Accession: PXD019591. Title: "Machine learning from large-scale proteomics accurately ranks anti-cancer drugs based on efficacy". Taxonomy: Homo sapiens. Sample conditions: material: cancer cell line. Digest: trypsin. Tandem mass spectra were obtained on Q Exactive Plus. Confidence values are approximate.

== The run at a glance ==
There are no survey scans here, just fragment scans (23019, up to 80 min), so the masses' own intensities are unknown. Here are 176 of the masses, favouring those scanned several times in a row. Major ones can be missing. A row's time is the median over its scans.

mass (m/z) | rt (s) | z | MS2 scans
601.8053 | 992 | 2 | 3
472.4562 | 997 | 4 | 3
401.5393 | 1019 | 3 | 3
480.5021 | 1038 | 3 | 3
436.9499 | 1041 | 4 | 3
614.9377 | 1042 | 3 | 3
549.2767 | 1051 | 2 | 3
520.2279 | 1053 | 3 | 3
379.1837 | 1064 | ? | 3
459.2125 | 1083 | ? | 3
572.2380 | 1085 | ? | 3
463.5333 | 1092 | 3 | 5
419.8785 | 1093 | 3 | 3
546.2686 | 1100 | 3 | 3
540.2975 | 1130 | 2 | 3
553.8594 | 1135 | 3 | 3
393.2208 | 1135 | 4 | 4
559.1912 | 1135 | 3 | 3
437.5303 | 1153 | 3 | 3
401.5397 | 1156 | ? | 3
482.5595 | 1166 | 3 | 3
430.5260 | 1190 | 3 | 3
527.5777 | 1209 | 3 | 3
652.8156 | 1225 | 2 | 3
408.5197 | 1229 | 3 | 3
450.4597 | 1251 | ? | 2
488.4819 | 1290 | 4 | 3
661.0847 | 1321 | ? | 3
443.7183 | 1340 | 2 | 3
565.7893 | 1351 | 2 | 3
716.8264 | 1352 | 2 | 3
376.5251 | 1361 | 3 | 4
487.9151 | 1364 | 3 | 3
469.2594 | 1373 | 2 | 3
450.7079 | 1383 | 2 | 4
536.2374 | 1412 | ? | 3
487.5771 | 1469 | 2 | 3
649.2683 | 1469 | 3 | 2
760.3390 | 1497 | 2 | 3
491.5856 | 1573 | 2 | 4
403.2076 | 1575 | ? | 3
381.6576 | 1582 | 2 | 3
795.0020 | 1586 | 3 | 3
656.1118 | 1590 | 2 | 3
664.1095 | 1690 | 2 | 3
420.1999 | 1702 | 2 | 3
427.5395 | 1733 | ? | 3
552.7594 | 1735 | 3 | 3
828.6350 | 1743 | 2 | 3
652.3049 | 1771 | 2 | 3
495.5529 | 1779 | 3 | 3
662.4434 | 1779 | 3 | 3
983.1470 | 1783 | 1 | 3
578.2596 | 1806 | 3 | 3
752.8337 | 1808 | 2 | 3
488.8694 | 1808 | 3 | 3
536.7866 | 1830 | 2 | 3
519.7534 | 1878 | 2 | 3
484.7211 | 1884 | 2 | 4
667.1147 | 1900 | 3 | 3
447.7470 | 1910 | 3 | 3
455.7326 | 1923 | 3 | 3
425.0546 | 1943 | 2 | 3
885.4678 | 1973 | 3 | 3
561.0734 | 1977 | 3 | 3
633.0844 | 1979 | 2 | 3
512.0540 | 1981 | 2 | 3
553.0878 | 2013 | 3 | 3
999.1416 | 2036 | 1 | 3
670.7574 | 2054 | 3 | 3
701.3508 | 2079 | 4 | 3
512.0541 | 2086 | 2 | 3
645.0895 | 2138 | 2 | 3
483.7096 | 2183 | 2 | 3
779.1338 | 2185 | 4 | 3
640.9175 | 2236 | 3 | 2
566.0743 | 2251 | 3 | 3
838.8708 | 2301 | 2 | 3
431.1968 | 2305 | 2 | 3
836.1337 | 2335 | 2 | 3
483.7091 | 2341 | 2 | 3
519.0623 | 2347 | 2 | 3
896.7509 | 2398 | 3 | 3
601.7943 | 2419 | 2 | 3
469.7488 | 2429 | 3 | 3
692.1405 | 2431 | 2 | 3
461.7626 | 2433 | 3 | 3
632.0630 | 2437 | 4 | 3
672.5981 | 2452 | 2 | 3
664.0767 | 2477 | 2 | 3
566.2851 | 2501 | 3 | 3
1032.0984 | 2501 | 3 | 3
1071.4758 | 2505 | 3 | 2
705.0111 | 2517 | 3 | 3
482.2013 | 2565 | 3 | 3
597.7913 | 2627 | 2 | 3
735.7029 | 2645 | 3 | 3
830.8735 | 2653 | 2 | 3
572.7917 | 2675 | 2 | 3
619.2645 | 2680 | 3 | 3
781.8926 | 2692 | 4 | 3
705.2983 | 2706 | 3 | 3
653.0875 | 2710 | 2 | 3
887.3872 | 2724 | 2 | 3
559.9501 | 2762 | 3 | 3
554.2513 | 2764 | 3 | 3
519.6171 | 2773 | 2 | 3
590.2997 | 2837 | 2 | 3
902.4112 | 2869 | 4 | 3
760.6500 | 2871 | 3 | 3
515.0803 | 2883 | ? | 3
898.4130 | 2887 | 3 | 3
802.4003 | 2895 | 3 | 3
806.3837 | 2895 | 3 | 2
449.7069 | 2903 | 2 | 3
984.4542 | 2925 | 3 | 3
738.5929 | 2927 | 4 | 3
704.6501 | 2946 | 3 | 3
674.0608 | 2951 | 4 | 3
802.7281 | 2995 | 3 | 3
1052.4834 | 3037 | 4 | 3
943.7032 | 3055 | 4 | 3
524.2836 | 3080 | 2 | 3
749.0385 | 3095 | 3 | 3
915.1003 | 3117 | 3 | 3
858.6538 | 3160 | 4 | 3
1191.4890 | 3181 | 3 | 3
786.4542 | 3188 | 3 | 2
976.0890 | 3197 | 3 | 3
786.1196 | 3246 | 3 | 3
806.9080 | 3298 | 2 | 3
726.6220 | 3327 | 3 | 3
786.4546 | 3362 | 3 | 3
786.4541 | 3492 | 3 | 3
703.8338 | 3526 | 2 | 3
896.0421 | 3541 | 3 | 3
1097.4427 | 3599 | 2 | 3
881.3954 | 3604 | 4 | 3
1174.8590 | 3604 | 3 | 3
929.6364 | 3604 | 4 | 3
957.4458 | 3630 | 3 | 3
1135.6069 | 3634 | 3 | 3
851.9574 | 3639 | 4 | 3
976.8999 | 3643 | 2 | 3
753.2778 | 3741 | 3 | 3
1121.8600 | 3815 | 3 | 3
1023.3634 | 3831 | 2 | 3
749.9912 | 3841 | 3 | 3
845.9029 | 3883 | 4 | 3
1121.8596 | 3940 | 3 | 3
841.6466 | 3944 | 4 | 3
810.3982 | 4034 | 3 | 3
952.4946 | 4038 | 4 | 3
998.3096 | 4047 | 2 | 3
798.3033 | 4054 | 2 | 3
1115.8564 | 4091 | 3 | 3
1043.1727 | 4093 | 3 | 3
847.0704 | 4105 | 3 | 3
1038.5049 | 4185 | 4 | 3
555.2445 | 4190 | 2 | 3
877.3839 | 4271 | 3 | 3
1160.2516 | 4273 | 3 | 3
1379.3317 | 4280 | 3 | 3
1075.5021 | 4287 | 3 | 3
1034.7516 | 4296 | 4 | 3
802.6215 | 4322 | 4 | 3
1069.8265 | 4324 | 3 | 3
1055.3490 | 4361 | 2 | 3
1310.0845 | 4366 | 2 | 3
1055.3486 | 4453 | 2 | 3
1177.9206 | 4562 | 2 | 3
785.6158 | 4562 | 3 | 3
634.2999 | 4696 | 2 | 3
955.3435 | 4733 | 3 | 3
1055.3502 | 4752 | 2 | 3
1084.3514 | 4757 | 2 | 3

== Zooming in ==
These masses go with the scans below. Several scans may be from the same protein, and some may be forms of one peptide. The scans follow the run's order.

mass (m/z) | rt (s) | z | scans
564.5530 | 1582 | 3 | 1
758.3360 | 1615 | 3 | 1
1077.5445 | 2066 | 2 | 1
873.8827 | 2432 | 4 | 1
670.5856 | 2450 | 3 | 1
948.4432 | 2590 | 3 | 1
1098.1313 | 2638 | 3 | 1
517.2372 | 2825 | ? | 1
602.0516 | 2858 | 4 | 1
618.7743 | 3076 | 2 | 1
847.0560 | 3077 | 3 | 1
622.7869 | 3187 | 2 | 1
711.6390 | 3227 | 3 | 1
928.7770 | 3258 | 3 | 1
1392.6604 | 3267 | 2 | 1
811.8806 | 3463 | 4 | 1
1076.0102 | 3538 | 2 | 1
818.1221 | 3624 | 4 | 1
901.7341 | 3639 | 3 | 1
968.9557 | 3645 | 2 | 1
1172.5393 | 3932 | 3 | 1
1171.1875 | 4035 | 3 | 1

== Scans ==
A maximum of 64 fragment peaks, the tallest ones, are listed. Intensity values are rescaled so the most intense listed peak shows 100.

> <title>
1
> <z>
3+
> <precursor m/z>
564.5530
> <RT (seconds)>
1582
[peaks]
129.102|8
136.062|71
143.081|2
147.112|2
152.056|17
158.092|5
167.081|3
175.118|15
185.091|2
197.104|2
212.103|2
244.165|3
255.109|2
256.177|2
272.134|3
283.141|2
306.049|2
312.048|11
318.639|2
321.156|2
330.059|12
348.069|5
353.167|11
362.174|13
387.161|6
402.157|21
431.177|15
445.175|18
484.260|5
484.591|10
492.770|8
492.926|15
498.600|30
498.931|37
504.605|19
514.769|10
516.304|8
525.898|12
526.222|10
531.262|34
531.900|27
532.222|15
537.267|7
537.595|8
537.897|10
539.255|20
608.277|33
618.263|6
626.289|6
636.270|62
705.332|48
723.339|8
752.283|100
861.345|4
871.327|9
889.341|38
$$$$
Peaks accounted for:
- 175.118: y1 +R
- 539.255: y5
- 402.157: y7++ +PS[+79.9663]
- 272.134: b2 +DR
- 387.161: b3 +D
- 752.283: b6 +YSD
- 889.341: b7 +H
- 445.175: b7++
- 158.092: y1-NH3
- 321.156: y2-NH3
- 608.277: y6-H3PO4
- 705.332: y7-H3PO4
- 353.167: y7-H3PO4++
- 255.109: b2-NH3
- 871.327: b7-H2O
- 861.345: a7
Assignment: DRDYSDHPS[+79.9663]GGSYR (near certain)
Protein: RNA-binding motif protein, X chromosome (RBMX, P38159) (or a close relative)

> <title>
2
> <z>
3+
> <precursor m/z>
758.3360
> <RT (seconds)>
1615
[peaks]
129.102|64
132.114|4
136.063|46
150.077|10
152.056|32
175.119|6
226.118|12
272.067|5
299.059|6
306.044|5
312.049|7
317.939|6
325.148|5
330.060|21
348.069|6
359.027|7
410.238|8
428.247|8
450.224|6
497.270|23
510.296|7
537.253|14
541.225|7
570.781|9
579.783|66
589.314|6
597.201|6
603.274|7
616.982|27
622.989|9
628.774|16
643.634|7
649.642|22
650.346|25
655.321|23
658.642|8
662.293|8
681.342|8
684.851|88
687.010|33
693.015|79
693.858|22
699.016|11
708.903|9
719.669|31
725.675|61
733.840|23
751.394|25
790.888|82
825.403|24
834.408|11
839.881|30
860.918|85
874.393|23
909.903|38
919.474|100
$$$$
Peaks accounted for:
- 175.119: y1 +R
- 450.224: y4 +SST
- 650.346: y6 +IS
- 751.394: y7 +T
- 919.474: y9 +PA
- 733.840: y13++
- 839.881: y15++ +PD
- 428.247: b4
- 603.274: y11-H2O++
- 684.851: y13-H3PO4++
- 790.888: y15-H3PO4++
- 874.393: y16-H3PO4++
- 909.903: y17-H3PO4++
- 410.238: b4-H2O
- 497.270: b5-H3PO4
- 628.774: b11-H3PO4++
- 725.675: p-H3PO4+++
Assignment: LDKAS[+79.9663]PDSRHS[+79.9663]PATISSSTR (very likely); or LDKAS[+79.9663]PDS[+79.9663]RHSPATISSSTR (long shot)
Protein: T-box transcription factor TBX3 (TBX3, O15119)

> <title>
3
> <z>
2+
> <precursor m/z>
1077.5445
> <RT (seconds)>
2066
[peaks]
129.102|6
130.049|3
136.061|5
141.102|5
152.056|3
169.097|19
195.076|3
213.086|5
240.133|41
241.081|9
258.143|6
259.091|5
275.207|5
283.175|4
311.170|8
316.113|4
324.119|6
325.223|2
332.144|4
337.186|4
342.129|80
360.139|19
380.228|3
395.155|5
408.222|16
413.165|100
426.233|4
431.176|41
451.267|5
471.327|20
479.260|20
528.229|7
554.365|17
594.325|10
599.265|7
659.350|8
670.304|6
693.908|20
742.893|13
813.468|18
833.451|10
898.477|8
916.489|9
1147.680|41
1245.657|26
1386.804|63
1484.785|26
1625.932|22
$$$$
Peaks accounted for:
- 275.207: y2 +KK
- 471.327: y4 +PV
- 1245.657: y11
- 1484.785: y14 +PAA
- 742.893: y14++
- 130.049: b1 +[+42.0106]-S
- 259.091: b2 +E
- 360.139: b3 +T
- 431.176: b4 +A
- 528.229: b5 +P
- 599.265: b6 +A
- 670.304: b7 +A
- 129.102: y1-H2O
- 554.365: y5-H3PO4
- 1147.680: y11-H3PO4
- 1386.804: y14-H3PO4
- 693.908: y14-H3PO4++
- 1625.932: y17-H3PO4
- 813.468: y17-H3PO4++
- 241.081: b2-H2O
- 342.129: b3-H2O
- 413.165: b4-H2O
- 332.144: a3
- 141.102: internal AP-CO
- 169.097: internal AP
- 240.133: internal APA
- 258.143: internal EK
- 311.170: internal APAA
- 325.223: internal PVK
- 337.186: internal PAAP
- 408.222: internal PAAPA
- 426.233: internal PAEK
- 479.260: internal PAAPAA
- 594.325: internal PAPAEK
Assignment: [+42.0106]-SETAPAAPAAPAPAEKT[+79.9663]PVKK (near certain)
Protein: Histone H1.4 (H1-4, P10412)

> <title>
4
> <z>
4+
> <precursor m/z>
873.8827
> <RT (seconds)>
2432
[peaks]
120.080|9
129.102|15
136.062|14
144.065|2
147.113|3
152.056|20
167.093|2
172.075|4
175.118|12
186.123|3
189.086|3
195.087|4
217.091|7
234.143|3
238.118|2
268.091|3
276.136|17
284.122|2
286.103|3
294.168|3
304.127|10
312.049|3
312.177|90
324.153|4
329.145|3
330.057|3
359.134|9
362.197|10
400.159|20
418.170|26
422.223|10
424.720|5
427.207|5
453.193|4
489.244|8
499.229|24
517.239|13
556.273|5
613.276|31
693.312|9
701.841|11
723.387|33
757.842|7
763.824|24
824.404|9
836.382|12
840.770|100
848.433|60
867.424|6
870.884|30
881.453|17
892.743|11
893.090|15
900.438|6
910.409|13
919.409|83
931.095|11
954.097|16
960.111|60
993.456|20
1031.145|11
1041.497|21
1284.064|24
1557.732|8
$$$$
Peaks accounted for:
- 175.118: y1 +R
- 312.177: y2 +H
- 427.207: y3 +D
- 723.387: y6 +PAK
- 362.197: y6++
- 881.453: y8 +GT
- 556.273: y10++ +TE
- 693.312: y13++ +GGC[+57.0215]
- 757.842: y14++ +E
- 870.884: y16++ +PE
- 919.409: y17++ +P
- 613.276: y17+++
- 892.743: y26+++
- 931.095: y27+++ +D
- 960.111: y28+++ +S
- 1031.145: y30+++ +NV
- 294.168: y2-H2O
- 993.456: y9-NH3
- 910.409: y17-H2O++
- 304.127: b3-H3PO4
- 418.170: b4-H3PO4
- 517.239: b5-H3PO4
- 1557.732: b16-H3PO4
- 324.153: internal PPE
- 329.145: internal EAAG
- 453.193: internal PPEE
- 120.080: Imm-F
Assignment: SS[+79.9663]FNVSDVARPEAAGSPPEEGGC[+57.0215]TEGTPAKDHR (toss-up); or S[+79.9663]SFNVSDVARPEAAGSPPEEGGC[+57.0215]TEGTPAKDHR (long shot); or SSFNVSDVARPEAAGS[+79.9663]PPEEGGC[+57.0215]TEGTPAKDHR (long shot)
Protein: Rho GTPase-activating protein 45 (ARHGAP45, Q92619)

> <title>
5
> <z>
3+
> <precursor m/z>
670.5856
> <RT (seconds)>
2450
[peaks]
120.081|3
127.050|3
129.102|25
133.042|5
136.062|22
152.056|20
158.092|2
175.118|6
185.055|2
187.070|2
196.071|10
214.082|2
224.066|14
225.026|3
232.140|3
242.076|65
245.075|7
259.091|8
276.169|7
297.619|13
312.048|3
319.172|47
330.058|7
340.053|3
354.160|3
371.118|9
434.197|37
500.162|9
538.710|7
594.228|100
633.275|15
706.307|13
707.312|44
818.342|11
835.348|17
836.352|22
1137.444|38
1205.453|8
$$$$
Peaks accounted for:
- 175.118: y1 +R
- 232.140: y2 +G
- 319.172: y3 +S
- 434.197: y4 +D
- 594.228: y5 +C[+57.0215]
- 297.619: y5++
- 707.312: y6 +L
- 354.160: y6++
- 836.352: y7 +E
- 1137.444: y10 +GED
- 633.275: y11++ +K
- 225.026: b2 +S[+79.9663]G
- 340.053: b3 +D
- 158.092: y1-NH3
- 818.342: y7-H2O
- 127.050: b2-H3PO4
- 242.076: b3-H3PO4
- 371.118: b4-H3PO4
- 500.162: b5-H3PO4
- 538.710: b10-H3PO4++
- 1205.453: b11-H3PO4
- 187.070: internal GE
- 245.075: internal DE
- 259.091: internal EE
- 276.169: internal FK
- 120.081: Imm-F
- 133.042: Imm-C(cam)
Assignment: S[+79.9663]GDEEFKGEDELC[+57.0215]DSGR (near certain)
Protein: A-kinase anchor protein 8 (AKAP8, O43823)

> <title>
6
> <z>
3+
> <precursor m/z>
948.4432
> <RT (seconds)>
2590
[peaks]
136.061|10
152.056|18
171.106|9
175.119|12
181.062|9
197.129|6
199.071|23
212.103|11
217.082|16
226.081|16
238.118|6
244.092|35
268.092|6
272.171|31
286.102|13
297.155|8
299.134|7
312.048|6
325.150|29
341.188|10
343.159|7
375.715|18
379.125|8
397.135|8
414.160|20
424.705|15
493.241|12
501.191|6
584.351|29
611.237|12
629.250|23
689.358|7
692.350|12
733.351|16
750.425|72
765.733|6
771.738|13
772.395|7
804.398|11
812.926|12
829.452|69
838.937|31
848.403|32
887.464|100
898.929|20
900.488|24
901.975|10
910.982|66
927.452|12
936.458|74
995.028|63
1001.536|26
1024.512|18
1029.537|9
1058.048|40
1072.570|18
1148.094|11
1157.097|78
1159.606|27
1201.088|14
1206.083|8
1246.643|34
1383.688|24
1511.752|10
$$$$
Peaks accounted for:
- 175.119: y1 +R
- 829.452: y8
- 900.488: y9 +A
- 1001.536: y10 +T
- 1072.570: y11 +A
- 1159.606: y12 +S
- 1246.643: y13 +S
- 1383.688: y14 +H
- 692.350: y14++
- 1511.752: y15 +Q
- 812.926: y16++ +I
- 910.982: y18++ +PV
- 995.028: y20++ +PA
- 1206.083: y24++
- 217.082: b2 +ES
- 901.975: y18-H2O++
- 1029.537: y21-H3PO4++
- 1058.048: y22-H3PO4++
- 1157.097: y24-H3PO4++
- 199.071: b2-H2O
- 286.102: b3-H2O
- 197.129: internal PV
- 299.134: internal PSN
Assignment: ESSEPTGS[+79.9663]PAPVIQHSSATAPSNGLSVR (near certain)
Protein: Cyclic AMP-dependent transcription factor ATF-7 (ATF7, P17544)

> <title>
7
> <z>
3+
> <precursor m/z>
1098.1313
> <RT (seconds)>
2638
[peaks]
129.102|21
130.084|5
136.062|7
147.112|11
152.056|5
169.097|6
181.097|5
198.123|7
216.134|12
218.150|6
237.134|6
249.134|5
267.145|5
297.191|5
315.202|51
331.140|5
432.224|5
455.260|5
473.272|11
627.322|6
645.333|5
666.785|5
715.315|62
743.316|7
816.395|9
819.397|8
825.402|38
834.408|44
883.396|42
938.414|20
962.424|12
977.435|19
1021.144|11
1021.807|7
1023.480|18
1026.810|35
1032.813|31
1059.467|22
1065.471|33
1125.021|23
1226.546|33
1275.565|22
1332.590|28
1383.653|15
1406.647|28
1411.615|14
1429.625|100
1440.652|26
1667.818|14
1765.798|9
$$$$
Peaks accounted for:
- 147.112: y1 +K
- 218.150: y2 +A
- 315.202: y3 +P
- 473.272: y5 +GT
- 977.435: y10
- 666.785: y13++ +PEE
- 1429.625: y14 +P
- 715.315: y14++
- 216.134: b2 +KS
- 743.316: b6
- 129.102: y1-H2O
- 130.084: y1-NH3
- 297.191: y3-H2O
- 455.260: y5-H2O
- 1411.615: y14-H2O
- 962.424: y20-H3PO4++
- 1226.546: y25-H3PO4++
- 1406.647: y28-H3PO4++
- 198.123: b2-H2O
- 432.224: b4-H3PO4
- 645.333: b6-H3PO4
- 1765.798: b17-H3PO4
- 883.396: b17-H3PO4++
- 1065.471: p-H3PO4+++
- 169.097: internal PA
Assignment: KSS[+79.9663]FNVSDVARPEAAGS[+79.9663]PPEEGGC[+57.0215]TEGTPAK (toss-up); or KS[+79.9663]SFNVSDVARPEAAGS[+79.9663]PPEEGGC[+57.0215]TEGTPAK (long shot); or KSS[+79.9663]FNVS[+79.9663]DVARPEAAGSPPEEGGC[+57.0215]TEGTPAK (long shot)
Protein: Rho GTPase-activating protein 45 (ARHGAP45, Q92619)

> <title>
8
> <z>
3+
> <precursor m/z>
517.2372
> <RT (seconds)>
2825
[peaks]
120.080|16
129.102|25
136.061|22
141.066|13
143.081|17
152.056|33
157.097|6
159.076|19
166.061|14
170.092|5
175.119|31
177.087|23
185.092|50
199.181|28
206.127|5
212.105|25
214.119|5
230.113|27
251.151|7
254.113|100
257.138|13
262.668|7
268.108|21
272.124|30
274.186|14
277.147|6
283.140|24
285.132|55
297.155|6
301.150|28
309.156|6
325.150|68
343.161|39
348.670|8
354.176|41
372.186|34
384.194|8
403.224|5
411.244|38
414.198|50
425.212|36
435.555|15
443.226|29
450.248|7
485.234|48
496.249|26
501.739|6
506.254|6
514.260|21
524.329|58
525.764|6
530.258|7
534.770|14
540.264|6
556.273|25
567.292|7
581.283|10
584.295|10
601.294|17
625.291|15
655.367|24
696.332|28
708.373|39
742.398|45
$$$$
Peaks accounted for:
- 175.119: y1 +R
- 274.186: y2 +V
- 411.244: y3 +H
- 206.127: y3++
- 524.329: y4 +L
- 262.668: y4++
- 655.367: y5 +M
- 742.398: y6 +S
- 285.132: b2 +FH
- 384.194: b3 +V
- 506.254: y9-H3PO4++
- 534.770: y10-H3PO4++
- 584.295: y11-H3PO4++
- 212.105: b4-H2O++
- 581.283: b6-H3PO4
- 257.138: a2
- 120.080: Imm-F
Assignment: FHVGS[+79.9663]AESMLHVR (very likely)

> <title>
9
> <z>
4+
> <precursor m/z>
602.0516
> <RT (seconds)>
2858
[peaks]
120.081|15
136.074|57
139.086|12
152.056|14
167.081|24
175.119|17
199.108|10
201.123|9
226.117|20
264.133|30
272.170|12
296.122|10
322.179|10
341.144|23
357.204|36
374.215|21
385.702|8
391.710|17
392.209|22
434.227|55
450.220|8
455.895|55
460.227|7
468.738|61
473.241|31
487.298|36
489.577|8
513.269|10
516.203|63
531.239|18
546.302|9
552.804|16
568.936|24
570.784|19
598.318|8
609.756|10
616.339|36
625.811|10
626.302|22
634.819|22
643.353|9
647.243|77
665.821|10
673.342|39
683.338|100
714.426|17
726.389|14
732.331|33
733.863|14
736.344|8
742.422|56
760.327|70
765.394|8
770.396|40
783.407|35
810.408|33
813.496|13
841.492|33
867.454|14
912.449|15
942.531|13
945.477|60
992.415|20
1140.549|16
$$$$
Peaks accounted for:
- 732.331: y13++
- 546.302: b4
- 643.353: b5 +P
- 322.179: b5++
- 742.422: b6 +V
- 841.492: b7 +V
- 942.531: b8 +T
- 726.389: y7-H3PO4
- 783.407: y8-H3PO4
- 392.209: y8-H3PO4++
- 912.449: y9-H3PO4
- 992.415: y9-H2O
- 513.269: y10-H3PO4++
- 1140.549: y11-H3PO4
- 570.784: y11-H3PO4++
- 634.819: y12-H3PO4++
- 683.338: y13-H3PO4++
- 733.863: y14-H3PO4++
- 714.426: a6
- 813.496: a7
- 341.144: internal PQD
- 120.081: Imm-F
Assignment: FLREPVVTPQDLEGPGRAES[+79.9663]K (near certain)
Protein: Microtubule-associated protein 1S (MAP1S, Q66K74)

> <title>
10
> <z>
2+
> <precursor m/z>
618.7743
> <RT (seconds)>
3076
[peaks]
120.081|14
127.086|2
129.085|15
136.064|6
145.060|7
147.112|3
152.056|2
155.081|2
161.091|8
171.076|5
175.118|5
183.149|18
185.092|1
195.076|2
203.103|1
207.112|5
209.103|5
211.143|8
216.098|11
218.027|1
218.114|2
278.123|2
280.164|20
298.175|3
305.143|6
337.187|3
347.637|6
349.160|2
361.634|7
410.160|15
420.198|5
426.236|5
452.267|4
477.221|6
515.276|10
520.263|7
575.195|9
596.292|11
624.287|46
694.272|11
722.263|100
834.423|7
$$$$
Peaks accounted for:
- 161.091: y2 +AA
- 218.114: y3 +G
- 305.143: y4 +S
- 515.276: y6 +PL
- 209.103: b2 +HA
- 575.195: b6
- 722.263: b7 +F
- 361.634: b7++
- 410.160: b8++ +P
- 278.123: b3-H3PO4
- 349.160: b4-H3PO4
- 420.198: b5-H3PO4
- 477.221: b6-H3PO4
- 624.287: b7-H3PO4
- 834.423: b9-H3PO4
- 694.272: a7
- 145.060: internal SG
- 183.149: internal PL-CO
- 211.143: internal PL
- 216.098: internal SGA
- 280.164: internal PLS-H2O
- 298.175: internal PLS
- 426.236: internal PLSGA
- 120.081: Imm-F
Assignment: HAS[+79.9663]AAGFPLSGAA (near certain)
Protein: Rho GTPase-activating protein 45 (ARHGAP45, Q92619)

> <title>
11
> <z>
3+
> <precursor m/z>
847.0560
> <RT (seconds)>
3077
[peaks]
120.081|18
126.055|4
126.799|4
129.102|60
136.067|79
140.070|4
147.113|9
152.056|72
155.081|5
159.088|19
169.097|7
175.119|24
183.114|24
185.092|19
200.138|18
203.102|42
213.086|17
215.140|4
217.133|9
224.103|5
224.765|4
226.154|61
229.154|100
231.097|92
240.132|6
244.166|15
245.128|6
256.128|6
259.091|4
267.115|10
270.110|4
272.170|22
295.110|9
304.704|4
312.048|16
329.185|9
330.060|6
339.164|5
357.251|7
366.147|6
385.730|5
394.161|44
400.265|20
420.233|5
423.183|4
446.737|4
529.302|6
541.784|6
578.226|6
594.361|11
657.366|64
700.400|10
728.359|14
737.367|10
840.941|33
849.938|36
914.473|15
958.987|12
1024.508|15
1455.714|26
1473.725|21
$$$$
Peaks accounted for:
- 175.119: y1 +R
- 272.170: y2 +P
- 400.265: y3 +K
- 529.302: y4 +E
- 657.366: y6 +GA
- 329.185: y6++
- 385.730: y7++ +I
- 231.097: b2 +TE
- 394.161: b3 +Y
- 420.233: y8-H2O++
- 1473.725: y14-H3PO4
- 737.367: y14-H3PO4++
- 849.938: y16-H3PO4++
- 958.987: y18-H3PO4++
- 1024.508: y19-H3PO4++
- 213.086: b2-H2O
- 578.226: b5-H2O
- 203.102: a2
- 366.147: internal YMA
- 120.081: Imm-F
Assignment: TEYMAFPKPFES[+79.9663]SSSIGAEKPR (long shot); or TEYMAFPKPFESSSS[+79.9663]IGAEKPR (long shot); or TEYMAFPKPFESS[+79.9663]SSIGAEKPR (long shot); or TEYMAFPKPFESSS[+79.9663]SIGAEKPR (long shot)
Protein: Pericentriolar material 1 protein (PCM1, Q15154)

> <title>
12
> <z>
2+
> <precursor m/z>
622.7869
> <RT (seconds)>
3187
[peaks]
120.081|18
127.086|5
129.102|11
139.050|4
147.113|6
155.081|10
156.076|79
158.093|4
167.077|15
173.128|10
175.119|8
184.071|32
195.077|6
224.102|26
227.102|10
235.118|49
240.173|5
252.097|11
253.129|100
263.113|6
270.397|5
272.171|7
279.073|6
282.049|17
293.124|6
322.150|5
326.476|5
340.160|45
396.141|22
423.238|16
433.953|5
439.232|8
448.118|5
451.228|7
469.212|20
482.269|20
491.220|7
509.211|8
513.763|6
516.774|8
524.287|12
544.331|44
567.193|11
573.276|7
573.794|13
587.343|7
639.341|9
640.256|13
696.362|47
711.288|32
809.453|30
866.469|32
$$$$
Peaks accounted for:
- 156.076: y1 +H
- 253.129: y2 +P
- 340.160: y3 +S
- 439.232: y4 +V
- 639.341: y6 +SL
- 696.362: y7 +G
- 809.453: y8 +L
- 866.469: y9 +G
- 482.269: y10++ +P
- 282.049: b2 +NS[+79.9663]
- 235.118: y2-H2O
- 322.150: y3-H2O
- 516.774: y11-H3PO4++
- 184.071: b2-H3PO4
- 451.228: b5-H3PO4
- 573.794: p-H3PO4++
- 127.086: internal PG-CO
- 155.081: internal PG
Assignment: NS[+79.9663]PGLGSLVSPH (near certain)
Protein: RING finger protein 214 (RNF214, Q8ND24)

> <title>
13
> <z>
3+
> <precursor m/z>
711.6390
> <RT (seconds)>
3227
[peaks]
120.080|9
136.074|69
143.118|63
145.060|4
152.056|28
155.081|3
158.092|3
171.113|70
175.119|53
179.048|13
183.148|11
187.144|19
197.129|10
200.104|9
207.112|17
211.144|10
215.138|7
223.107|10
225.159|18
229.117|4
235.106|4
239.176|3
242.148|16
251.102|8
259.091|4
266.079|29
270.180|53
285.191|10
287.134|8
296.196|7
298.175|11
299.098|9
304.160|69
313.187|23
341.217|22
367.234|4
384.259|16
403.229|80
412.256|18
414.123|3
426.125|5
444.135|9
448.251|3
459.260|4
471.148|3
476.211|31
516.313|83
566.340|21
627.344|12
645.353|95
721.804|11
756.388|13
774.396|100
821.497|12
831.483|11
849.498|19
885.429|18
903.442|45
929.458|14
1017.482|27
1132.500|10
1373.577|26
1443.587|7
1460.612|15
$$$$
Peaks accounted for:
- 175.119: y1 +R
- 304.160: y2 +E
- 403.229: y3 +V
- 516.313: y4 +L
- 645.353: y5 +E
- 774.396: y6 +E
- 903.442: y7 +E
- 1017.482: y8 +N
- 1132.500: y9 +D
- 171.113: b2 +GL
- 270.180: b3 +V
- 341.217: b4 +A
- 412.256: b5 +A
- 158.092: y1-NH3
- 287.134: y2-NH3
- 627.344: y5-H2O
- 756.388: y6-H2O
- 885.429: y7-H2O
- 1373.577: y12-H3PO4
- 1460.612: y13-H3PO4
- 143.118: a2
- 384.259: a5
- 145.060: internal SG
- 207.112: internal AY-CO
- 223.107: internal YS-CO
- 229.117: internal VE
- 235.106: internal AY
- 242.148: internal VAA
- 251.102: internal YS
- 259.091: internal EE
- 136.074: Imm-Y
Assignment: GLVAAYSGDS[+79.9663]DNEEELVER (likely); or GLVAAYS[+79.9663]GDSDNEEELVER (long shot)
Protein: RNA-binding protein 5 (RBM5, P52756)

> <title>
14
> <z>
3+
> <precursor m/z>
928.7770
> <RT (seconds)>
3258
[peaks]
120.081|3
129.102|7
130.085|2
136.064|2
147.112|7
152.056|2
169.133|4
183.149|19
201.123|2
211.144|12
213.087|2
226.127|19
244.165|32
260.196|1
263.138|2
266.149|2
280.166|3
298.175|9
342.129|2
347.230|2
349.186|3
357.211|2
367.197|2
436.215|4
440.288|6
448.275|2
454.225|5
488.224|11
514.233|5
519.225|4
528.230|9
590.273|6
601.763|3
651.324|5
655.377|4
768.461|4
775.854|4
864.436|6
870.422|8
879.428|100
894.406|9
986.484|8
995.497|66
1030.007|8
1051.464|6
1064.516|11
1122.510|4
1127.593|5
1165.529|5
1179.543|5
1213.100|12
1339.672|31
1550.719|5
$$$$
Peaks accounted for:
- 147.112: y1 +K
- 244.165: y2 +P
- 440.288: y4 +PV
- 655.377: y6 +TN
- 768.461: y7 +I
- 1127.593: y10 +ETE
- 1339.672: y12 +PD
- 995.497: y18++
- 1122.510: y20++ +SS[+79.9663]
- 129.102: y1-H2O
- 130.085: y1-NH3
- 986.484: y18-H2O++
- 1030.007: y19-H3PO4++
- 266.149: internal PPA
- 280.166: internal PLS-H2O
- 298.175: internal PLS
- 342.129: internal PDE
- 367.197: internal PPAT
- 651.324: internal PPATHF
- 120.081: Imm-F
Assignment: GSVPLSSS[+79.9663]PPATHFPDETEITNPVPK (very likely)
Protein: DNA topoisomerase 2-alpha (TOP2A, P11388)

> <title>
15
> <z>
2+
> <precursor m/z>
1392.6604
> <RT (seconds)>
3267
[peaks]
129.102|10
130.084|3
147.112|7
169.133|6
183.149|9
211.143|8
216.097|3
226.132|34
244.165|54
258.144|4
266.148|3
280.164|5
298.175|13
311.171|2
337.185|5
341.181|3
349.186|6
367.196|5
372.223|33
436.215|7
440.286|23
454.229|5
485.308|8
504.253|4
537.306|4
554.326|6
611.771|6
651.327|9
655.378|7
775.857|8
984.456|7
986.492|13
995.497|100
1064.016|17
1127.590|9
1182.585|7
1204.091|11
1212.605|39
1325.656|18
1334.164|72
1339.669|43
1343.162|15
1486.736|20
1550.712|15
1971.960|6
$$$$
Peaks accounted for:
- 147.112: y1 +K
- 244.165: y2 +P
- 440.286: y4 +PV
- 554.326: y5 +N
- 655.378: y6 +T
- 1127.590: y10
- 1339.669: y12 +PD
- 1486.736: y13 +F
- 995.497: y18++
- 341.181: b4
- 129.102: y1-H2O
- 130.084: y1-NH3
- 537.306: y5-NH3
- 1971.960: y18-H2O
- 986.492: y18-H2O++
- 183.149: internal PL-CO
- 211.143: internal PL
- 216.097: internal TN
- 266.148: internal PPA
- 280.164: internal PLS-H2O
- 298.175: internal PLS
- 311.171: internal NPV
- 367.196: internal PPAT
- 504.253: internal PPATH
- 651.327: internal PPATHF
Assignment: GSVPLSSS[+79.9663]PPATHFPDETEITNPVPK (toss-up); or GSVPLSSSPPAT[+79.9663]HFPDETEITNPVPK (long shot); or GS[+79.9663]VPLSSSPPATHFPDETEITNPVPK (long shot); or GSVPLSS[+79.9663]SPPATHFPDETEITNPVPK (long shot)
Protein: DNA topoisomerase 2-alpha (TOP2A, P11388)

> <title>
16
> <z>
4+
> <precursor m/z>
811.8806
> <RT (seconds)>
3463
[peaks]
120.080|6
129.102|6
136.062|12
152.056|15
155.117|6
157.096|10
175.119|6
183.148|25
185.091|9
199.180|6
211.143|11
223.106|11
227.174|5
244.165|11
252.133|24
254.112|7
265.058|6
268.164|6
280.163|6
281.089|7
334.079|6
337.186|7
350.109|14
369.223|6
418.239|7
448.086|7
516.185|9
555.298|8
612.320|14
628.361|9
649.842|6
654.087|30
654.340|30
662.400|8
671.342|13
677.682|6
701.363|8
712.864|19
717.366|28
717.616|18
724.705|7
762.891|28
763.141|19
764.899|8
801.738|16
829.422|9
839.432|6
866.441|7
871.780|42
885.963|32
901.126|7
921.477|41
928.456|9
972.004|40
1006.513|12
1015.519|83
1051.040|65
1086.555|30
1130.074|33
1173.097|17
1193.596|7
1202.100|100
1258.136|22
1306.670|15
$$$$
Peaks accounted for:
- 175.119: y1 +R
- 418.239: y4 +GVS
- 555.298: y5 +H
- 612.320: y6 +G
- 928.456: y9 +SQT
- 764.899: y14++
- 829.422: y15++ +E
- 885.963: y16++ +L
- 921.477: y17++ +A
- 972.004: y18++ +T
- 1015.519: y19++ +S
- 1051.040: y20++ +A
- 1086.555: y21++ +A
- 724.705: y21+++
- 1130.074: y22++ +S
- 1202.100: y24++ +GS
- 801.738: y24+++
- 839.432: y25+++ +L
- 871.780: y26+++ +P
- 281.089: b2 +S[+79.9663]L
- 448.086: b3 +S[+79.9663]
- 1006.513: y19-H2O++
- 1193.596: y24-NH3++
- 350.109: b3-H3PO4
- 129.102: internal GV-CO
- 157.096: internal GV
- 183.148: internal PL-CO
- 185.091: internal PS
- 211.143: internal PL
- 265.058: internal S[+79.9663]P
- 268.164: internal PLG
- 120.080: Imm-F
Assignment: S[+79.9663]LS[+79.9663]PSPLGSSAASTALERPSFLSQTGHGVSR (very likely)
Protein: F-BAR domain only protein 1 (FCHO1, O14526)

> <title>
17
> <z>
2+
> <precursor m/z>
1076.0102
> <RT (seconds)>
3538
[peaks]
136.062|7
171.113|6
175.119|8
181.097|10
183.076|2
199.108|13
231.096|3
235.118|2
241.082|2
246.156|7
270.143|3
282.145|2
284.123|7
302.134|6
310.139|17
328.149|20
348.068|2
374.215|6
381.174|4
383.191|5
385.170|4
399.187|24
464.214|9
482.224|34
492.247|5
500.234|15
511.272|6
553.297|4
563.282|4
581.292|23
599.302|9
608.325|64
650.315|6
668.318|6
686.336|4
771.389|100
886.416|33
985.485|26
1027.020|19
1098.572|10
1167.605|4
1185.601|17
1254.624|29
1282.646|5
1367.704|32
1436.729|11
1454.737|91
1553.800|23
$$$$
Peaks accounted for:
- 175.119: y1 +R
- 246.156: y2 +A
- 374.215: y3 +Q
- 511.272: y4 +H
- 608.325: y5 +P
- 771.389: y6 +Y
- 886.416: y7 +D
- 985.485: y8 +V
- 1098.572: y9 +L
- 1185.601: y10 +S
- 199.108: b2 +PT
- 328.149: b3 +E
- 399.187: b4 +A
- 500.234: b5 +T
- 599.302: b6 +V
- 686.336: b7 +S
- 1254.624: y11-H3PO4
- 1367.704: y12-H3PO4
- 1454.737: y13-H3PO4
- 1553.800: y14-H3PO4
- 181.097: b2-H2O
- 310.139: b3-H2O
- 381.174: b4-H2O
- 482.224: b5-H2O
- 581.292: b6-H2O
- 668.318: b7-H2O
- 1282.646: b13-H3PO4
- 171.113: a2
- 1027.020: p-H3PO4++
- 231.096: internal TE
- 235.118: internal PH
- 284.123: internal TEA-H2O
- 302.134: internal TEA
Assignment: PTEATVSLS[+79.9663]SLVDYPHQAR (very likely)
Protein: Rho GTPase-activating protein 45 (ARHGAP45, Q92619)

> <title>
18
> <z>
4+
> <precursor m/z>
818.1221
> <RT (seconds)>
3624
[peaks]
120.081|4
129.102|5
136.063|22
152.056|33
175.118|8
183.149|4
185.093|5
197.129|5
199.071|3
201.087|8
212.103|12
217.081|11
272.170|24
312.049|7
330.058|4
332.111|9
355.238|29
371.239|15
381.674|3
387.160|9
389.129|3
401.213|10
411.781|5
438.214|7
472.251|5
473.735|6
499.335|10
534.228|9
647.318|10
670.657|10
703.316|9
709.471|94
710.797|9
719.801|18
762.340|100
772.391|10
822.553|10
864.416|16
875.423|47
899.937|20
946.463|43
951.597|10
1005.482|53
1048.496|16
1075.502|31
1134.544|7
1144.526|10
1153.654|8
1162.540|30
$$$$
Peaks accounted for:
- 175.118: y1 +R
- 272.170: y2 +P
- 371.239: y3 +V
- 499.335: y4 +K
- 709.471: y6 +PL
- 355.238: y6++
- 822.553: y7 +I
- 411.781: y7++
- 951.597: y8 +E
- 1153.654: y10 +SD
- 772.391: y13++ +TEC[+57.0215]
- 703.316: y18+++
- 387.160: b3 +RDD
- 534.228: b4 +F
- 647.318: b5 +L
- 762.340: b6 +D
- 381.674: b6++
- 875.423: b7 +L
- 438.214: b7++
- 946.463: b8 +A
- 473.735: b8++
- 1075.502: b9 +E
- 1162.540: b10 +S
- 864.416: y15-H3PO4++
- 899.937: y16-H3PO4++
- 1005.482: y18-H3PO4++
- 1144.526: b10-H2O
- 1134.544: a10
- 185.093: internal SP
- 197.129: internal VP
- 199.071: internal ES-H2O
- 201.087: internal AE
- 212.103: internal PN
- 217.081: internal ES
- 332.111: internal SDE
- 120.081: Imm-F
Assignment: RDDFLDLAESPNAS[+79.9663]DTEC[+57.0215]SDEIPLKVPR (very likely); or RDDFLDLAESPNASDT[+79.9663]EC[+57.0215]SDEIPLKVPR (long shot)
Protein: GRAM domain-containing protein 4 (GRAMD4, Q6IC98)

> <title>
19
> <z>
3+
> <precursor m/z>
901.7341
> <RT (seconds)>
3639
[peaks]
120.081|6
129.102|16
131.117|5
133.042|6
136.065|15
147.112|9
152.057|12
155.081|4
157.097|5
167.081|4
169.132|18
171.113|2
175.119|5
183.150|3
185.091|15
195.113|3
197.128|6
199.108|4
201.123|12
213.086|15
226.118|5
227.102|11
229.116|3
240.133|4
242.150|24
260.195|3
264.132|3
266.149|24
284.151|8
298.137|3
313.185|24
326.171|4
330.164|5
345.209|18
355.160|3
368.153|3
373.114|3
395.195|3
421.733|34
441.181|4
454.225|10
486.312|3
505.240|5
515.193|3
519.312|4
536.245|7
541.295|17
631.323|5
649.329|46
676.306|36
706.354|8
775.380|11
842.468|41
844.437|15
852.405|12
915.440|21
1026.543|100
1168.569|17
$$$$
Peaks accounted for:
- 147.112: y1 +K
- 345.209: y3 +PT
- 505.240: y4 +C[+57.0215]
- 676.306: y6 +GN
- 775.380: y7 +V
- 242.150: b2 +IQ
- 313.185: b3 +A
- 129.102: y1-H2O
- 915.440: y9-H3PO4
- 326.171: internal PDL
- 373.114: internal C[+57.0215]PD
- 454.225: internal PDLQ
- 133.042: Imm-C(cam)
Assignment: IQALQTAC[+57.0215]PDLQLS[+79.9663]AAS[+79.9663]VGNC[+57.0215]PTK (likely); or IQALQT[+79.9663]AC[+57.0215]PDLQLSAAS[+79.9663]VGNC[+57.0215]PTK (long shot)
Protein: Pericentriolar material 1 protein (PCM1, Q15154)

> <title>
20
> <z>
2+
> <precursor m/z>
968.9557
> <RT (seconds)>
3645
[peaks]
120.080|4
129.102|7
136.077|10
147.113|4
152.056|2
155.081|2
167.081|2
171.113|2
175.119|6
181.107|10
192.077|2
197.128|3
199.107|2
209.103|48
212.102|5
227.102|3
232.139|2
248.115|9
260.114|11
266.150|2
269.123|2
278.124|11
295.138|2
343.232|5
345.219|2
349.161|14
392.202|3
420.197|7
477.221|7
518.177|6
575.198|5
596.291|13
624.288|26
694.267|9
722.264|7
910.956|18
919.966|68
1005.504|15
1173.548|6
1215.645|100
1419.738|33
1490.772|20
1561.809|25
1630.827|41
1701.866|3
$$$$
Against scan 10, the neutral mass is about 700.36 Da heavier. The peaks in common include that scan's b2, b6 and b7. Shifted by that mass: scan 10's y4 to 1005.504 (y10 here), y6 to 1215.645 (y12 here).
Peaks accounted for:
- 175.119: y1 +R
- 232.139: y2 +G
- 1005.504: y10
- 1215.645: y12 +PL
- 1419.738: y14 +GF
- 1490.772: y15 +A
- 1561.809: y16 +A
- 209.103: b2 +HA
- 518.177: b5 +S[+79.9663]AA
- 575.198: b6 +G
- 722.264: b7 +F
- 1630.827: y17-H3PO4
- 1701.866: y18-H3PO4
- 278.124: b3-H3PO4
- 349.161: b4-H3PO4
- 420.197: b5-H3PO4
- 477.221: b6-H3PO4
- 624.288: b7-H3PO4
- 181.107: a2
- 694.267: a7
- 919.966: p-H3PO4++
- 171.113: internal LG
- 120.080: Imm-F
Assignment: HAS[+79.9663]AAGFPLSGAASWTLGR (near certain)
Protein: Rho GTPase-activating protein 45 (ARHGAP45, Q92619)

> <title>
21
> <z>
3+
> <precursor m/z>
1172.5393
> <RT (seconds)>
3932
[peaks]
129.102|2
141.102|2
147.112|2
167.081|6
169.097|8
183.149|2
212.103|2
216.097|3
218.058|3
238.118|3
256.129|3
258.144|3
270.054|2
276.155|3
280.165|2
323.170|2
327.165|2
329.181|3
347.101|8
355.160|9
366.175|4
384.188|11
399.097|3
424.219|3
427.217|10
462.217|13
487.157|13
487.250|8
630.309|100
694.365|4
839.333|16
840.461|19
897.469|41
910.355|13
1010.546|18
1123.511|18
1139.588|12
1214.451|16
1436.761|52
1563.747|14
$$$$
Peaks accounted for:
- 147.112: y1 +K
- 276.155: y2 +E
- 462.217: y4 +GE
- 630.309: y6 +PA
- 897.469: y9 +GPI
- 1010.546: y10 +L
- 1139.588: y11 +E
- 1436.761: y14 +PSL
- 218.058: b2 +C[+57.0215]G
- 347.101: b3 +E
- 129.102: y1-H2O
- 258.144: y2-H2O
- 487.157: b5-H3PO4
- 839.333: b9-H3PO4
- 910.355: b10-H3PO4
- 1214.451: b13-H3PO4
- 141.102: internal PA-CO
- 169.097: internal PA
- 216.097: internal SQ
- 238.118: internal PSA-H2O
- 256.129: internal PSA
- 327.165: internal PSAA
- 329.181: internal SQL
- 355.160: internal PAGE
- 384.188: internal PASQ
- 424.219: internal PPSAA
- 427.217: internal PSLE
Assignment: C[+57.0215]GEAS[+79.9663]PPSAAC[+57.0215]GSPASQLVATPSLELGPIPAGEEK (likely); or C[+57.0215]GEASPPS[+79.9663]AAC[+57.0215]GSPASQLVATPSLELGPIPAGEEK (long shot); or C[+57.0215]GEASPPSAAC[+57.0215]GS[+79.9663]PASQLVATPSLELGPIPAGEEK (long shot)
Protein: Microtubule-associated protein 1S (MAP1S, Q66K74)

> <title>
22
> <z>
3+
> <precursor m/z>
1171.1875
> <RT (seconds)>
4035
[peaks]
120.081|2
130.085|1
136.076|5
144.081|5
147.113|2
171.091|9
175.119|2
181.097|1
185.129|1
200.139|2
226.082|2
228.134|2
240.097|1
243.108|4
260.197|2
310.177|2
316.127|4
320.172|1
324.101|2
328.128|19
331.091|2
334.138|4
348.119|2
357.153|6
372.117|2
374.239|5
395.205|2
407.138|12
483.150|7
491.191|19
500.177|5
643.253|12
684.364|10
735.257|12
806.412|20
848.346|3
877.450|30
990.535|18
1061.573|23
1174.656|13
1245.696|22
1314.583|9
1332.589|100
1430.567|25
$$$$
Peaks accounted for:
- 147.113: y1 +K
- 260.197: y2 +L
- 374.239: y3 +N
- 806.412: y7
- 877.450: y8 +A
- 990.535: y9 +I
- 1061.573: y10 +A
- 1174.656: y11 +L
- 1245.696: y12 +A
- 320.172: b2 +YR
- 130.085: y1-NH3
- 243.108: internal AGN
- 357.153: internal NQN
- 120.081: Imm-F
- 136.076: Imm-Y
Assignment: YRTS[+79.9663]GS[+79.9663]DEEQEGAGAINQNVALAIAGNNFNLK (toss-up); or YRT[+79.9663]SGS[+79.9663]DEEQEGAGAINQNVALAIAGNNFNLK (long shot); or YRT[+79.9663]S[+79.9663]GSDEEQEGAGAINQNVALAIAGNNFNLK (long shot)
Protein: Dedicator of cytokinesis protein 8 (DOCK8, Q8NF50)

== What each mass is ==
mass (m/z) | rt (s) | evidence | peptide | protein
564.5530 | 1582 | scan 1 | DRDYSDHPS[+79.9663]GGSYR | RBMX (or a close relative)
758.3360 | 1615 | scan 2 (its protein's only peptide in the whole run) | LDKAS[+79.9663]PDSRHS[+79.9663]PATISSSTR (site uncertain) | TBX3 (rests on one peptide)
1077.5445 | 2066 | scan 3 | [+42.0106]-SETAPAAPAAPAPAEKT[+79.9663]PVKK | H1-4
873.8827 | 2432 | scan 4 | SS[+79.9663]FNVSDVARPEAAGSPPEEGGC[+57.0215]TEGTPAKDHR (site uncertain) | ARHGAP45
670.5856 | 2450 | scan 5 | S[+79.9663]GDEEFKGEDELC[+57.0215]DSGR | AKAP8
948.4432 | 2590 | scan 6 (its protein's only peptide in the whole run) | ESSEPTGS[+79.9663]PAPVIQHSSATAPSNGLSVR | ATF7 (rests on one peptide)
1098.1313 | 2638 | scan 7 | KSS[+79.9663]FNVSDVARPEAAGS[+79.9663]PPEEGGC[+57.0215]TEGTPAK (site uncertain) | ARHGAP45
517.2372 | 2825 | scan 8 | FHVGS[+79.9663]AESMLHVR | -
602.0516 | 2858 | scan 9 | FLREPVVTPQDLEGPGRAES[+79.9663]K | MAP1S
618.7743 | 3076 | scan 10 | HAS[+79.9663]AAGFPLSGAA | ARHGAP45
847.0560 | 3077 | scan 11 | TEYMAFPKPFES[+79.9663]SSSIGAEKPR (site uncertain) | PCM1
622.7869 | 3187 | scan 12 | NS[+79.9663]PGLGSLVSPH | RNF214
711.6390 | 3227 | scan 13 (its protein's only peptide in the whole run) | GLVAAYSGDS[+79.9663]DNEEELVER (site uncertain) | RBM5 (rests on one peptide)
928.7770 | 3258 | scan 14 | GSVPLSSS[+79.9663]PPATHFPDETEITNPVPK | TOP2A
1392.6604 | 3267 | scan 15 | GSVPLSSS[+79.9663]PPATHFPDETEITNPVPK (site uncertain) | TOP2A
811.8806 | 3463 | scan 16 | S[+79.9663]LS[+79.9663]PSPLGSSAASTALERPSFLSQTGHGVSR | FCHO1
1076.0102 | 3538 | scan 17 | PTEATVSLS[+79.9663]SLVDYPHQAR | ARHGAP45
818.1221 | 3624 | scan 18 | RDDFLDLAESPNAS[+79.9663]DTEC[+57.0215]SDEIPLKVPR (site uncertain) | GRAMD4
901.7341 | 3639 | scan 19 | IQALQTAC[+57.0215]PDLQLS[+79.9663]AAS[+79.9663]VGNC[+57.0215]PTK (site uncertain) | PCM1
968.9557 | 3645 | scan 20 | HAS[+79.9663]AAGFPLSGAASWTLGR | ARHGAP45
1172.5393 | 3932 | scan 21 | C[+57.0215]GEAS[+79.9663]PPSAAC[+57.0215]GSPASQLVATPSLELGPIPAGEEK (site uncertain) | MAP1S
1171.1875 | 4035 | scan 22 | YRTS[+79.9663]GS[+79.9663]DEEQEGAGAINQNVALAIAGNNFNLK (site uncertain) | DOCK8

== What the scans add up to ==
- Scans 4, 7, 10, 17 and 20: 5 peptides of Rho GTPase-activating protein 45 (ARHGAP45, Q92619). These scans cover residues 71-89, 576-609 and 943-961 of its 1136 residues.
- Scans 9 and 21: 2 peptides of Microtubule-associated protein 1S (MAP1S, Q66K74). These scans cover residues 453-473 and 588-622 of its 1059 residues.
- Scans 11 and 19: 2 peptides of Pericentriolar material 1 protein (PCM1, Q15154). These scans cover residues 763-786 and 1174-1195 of its 2024 residues.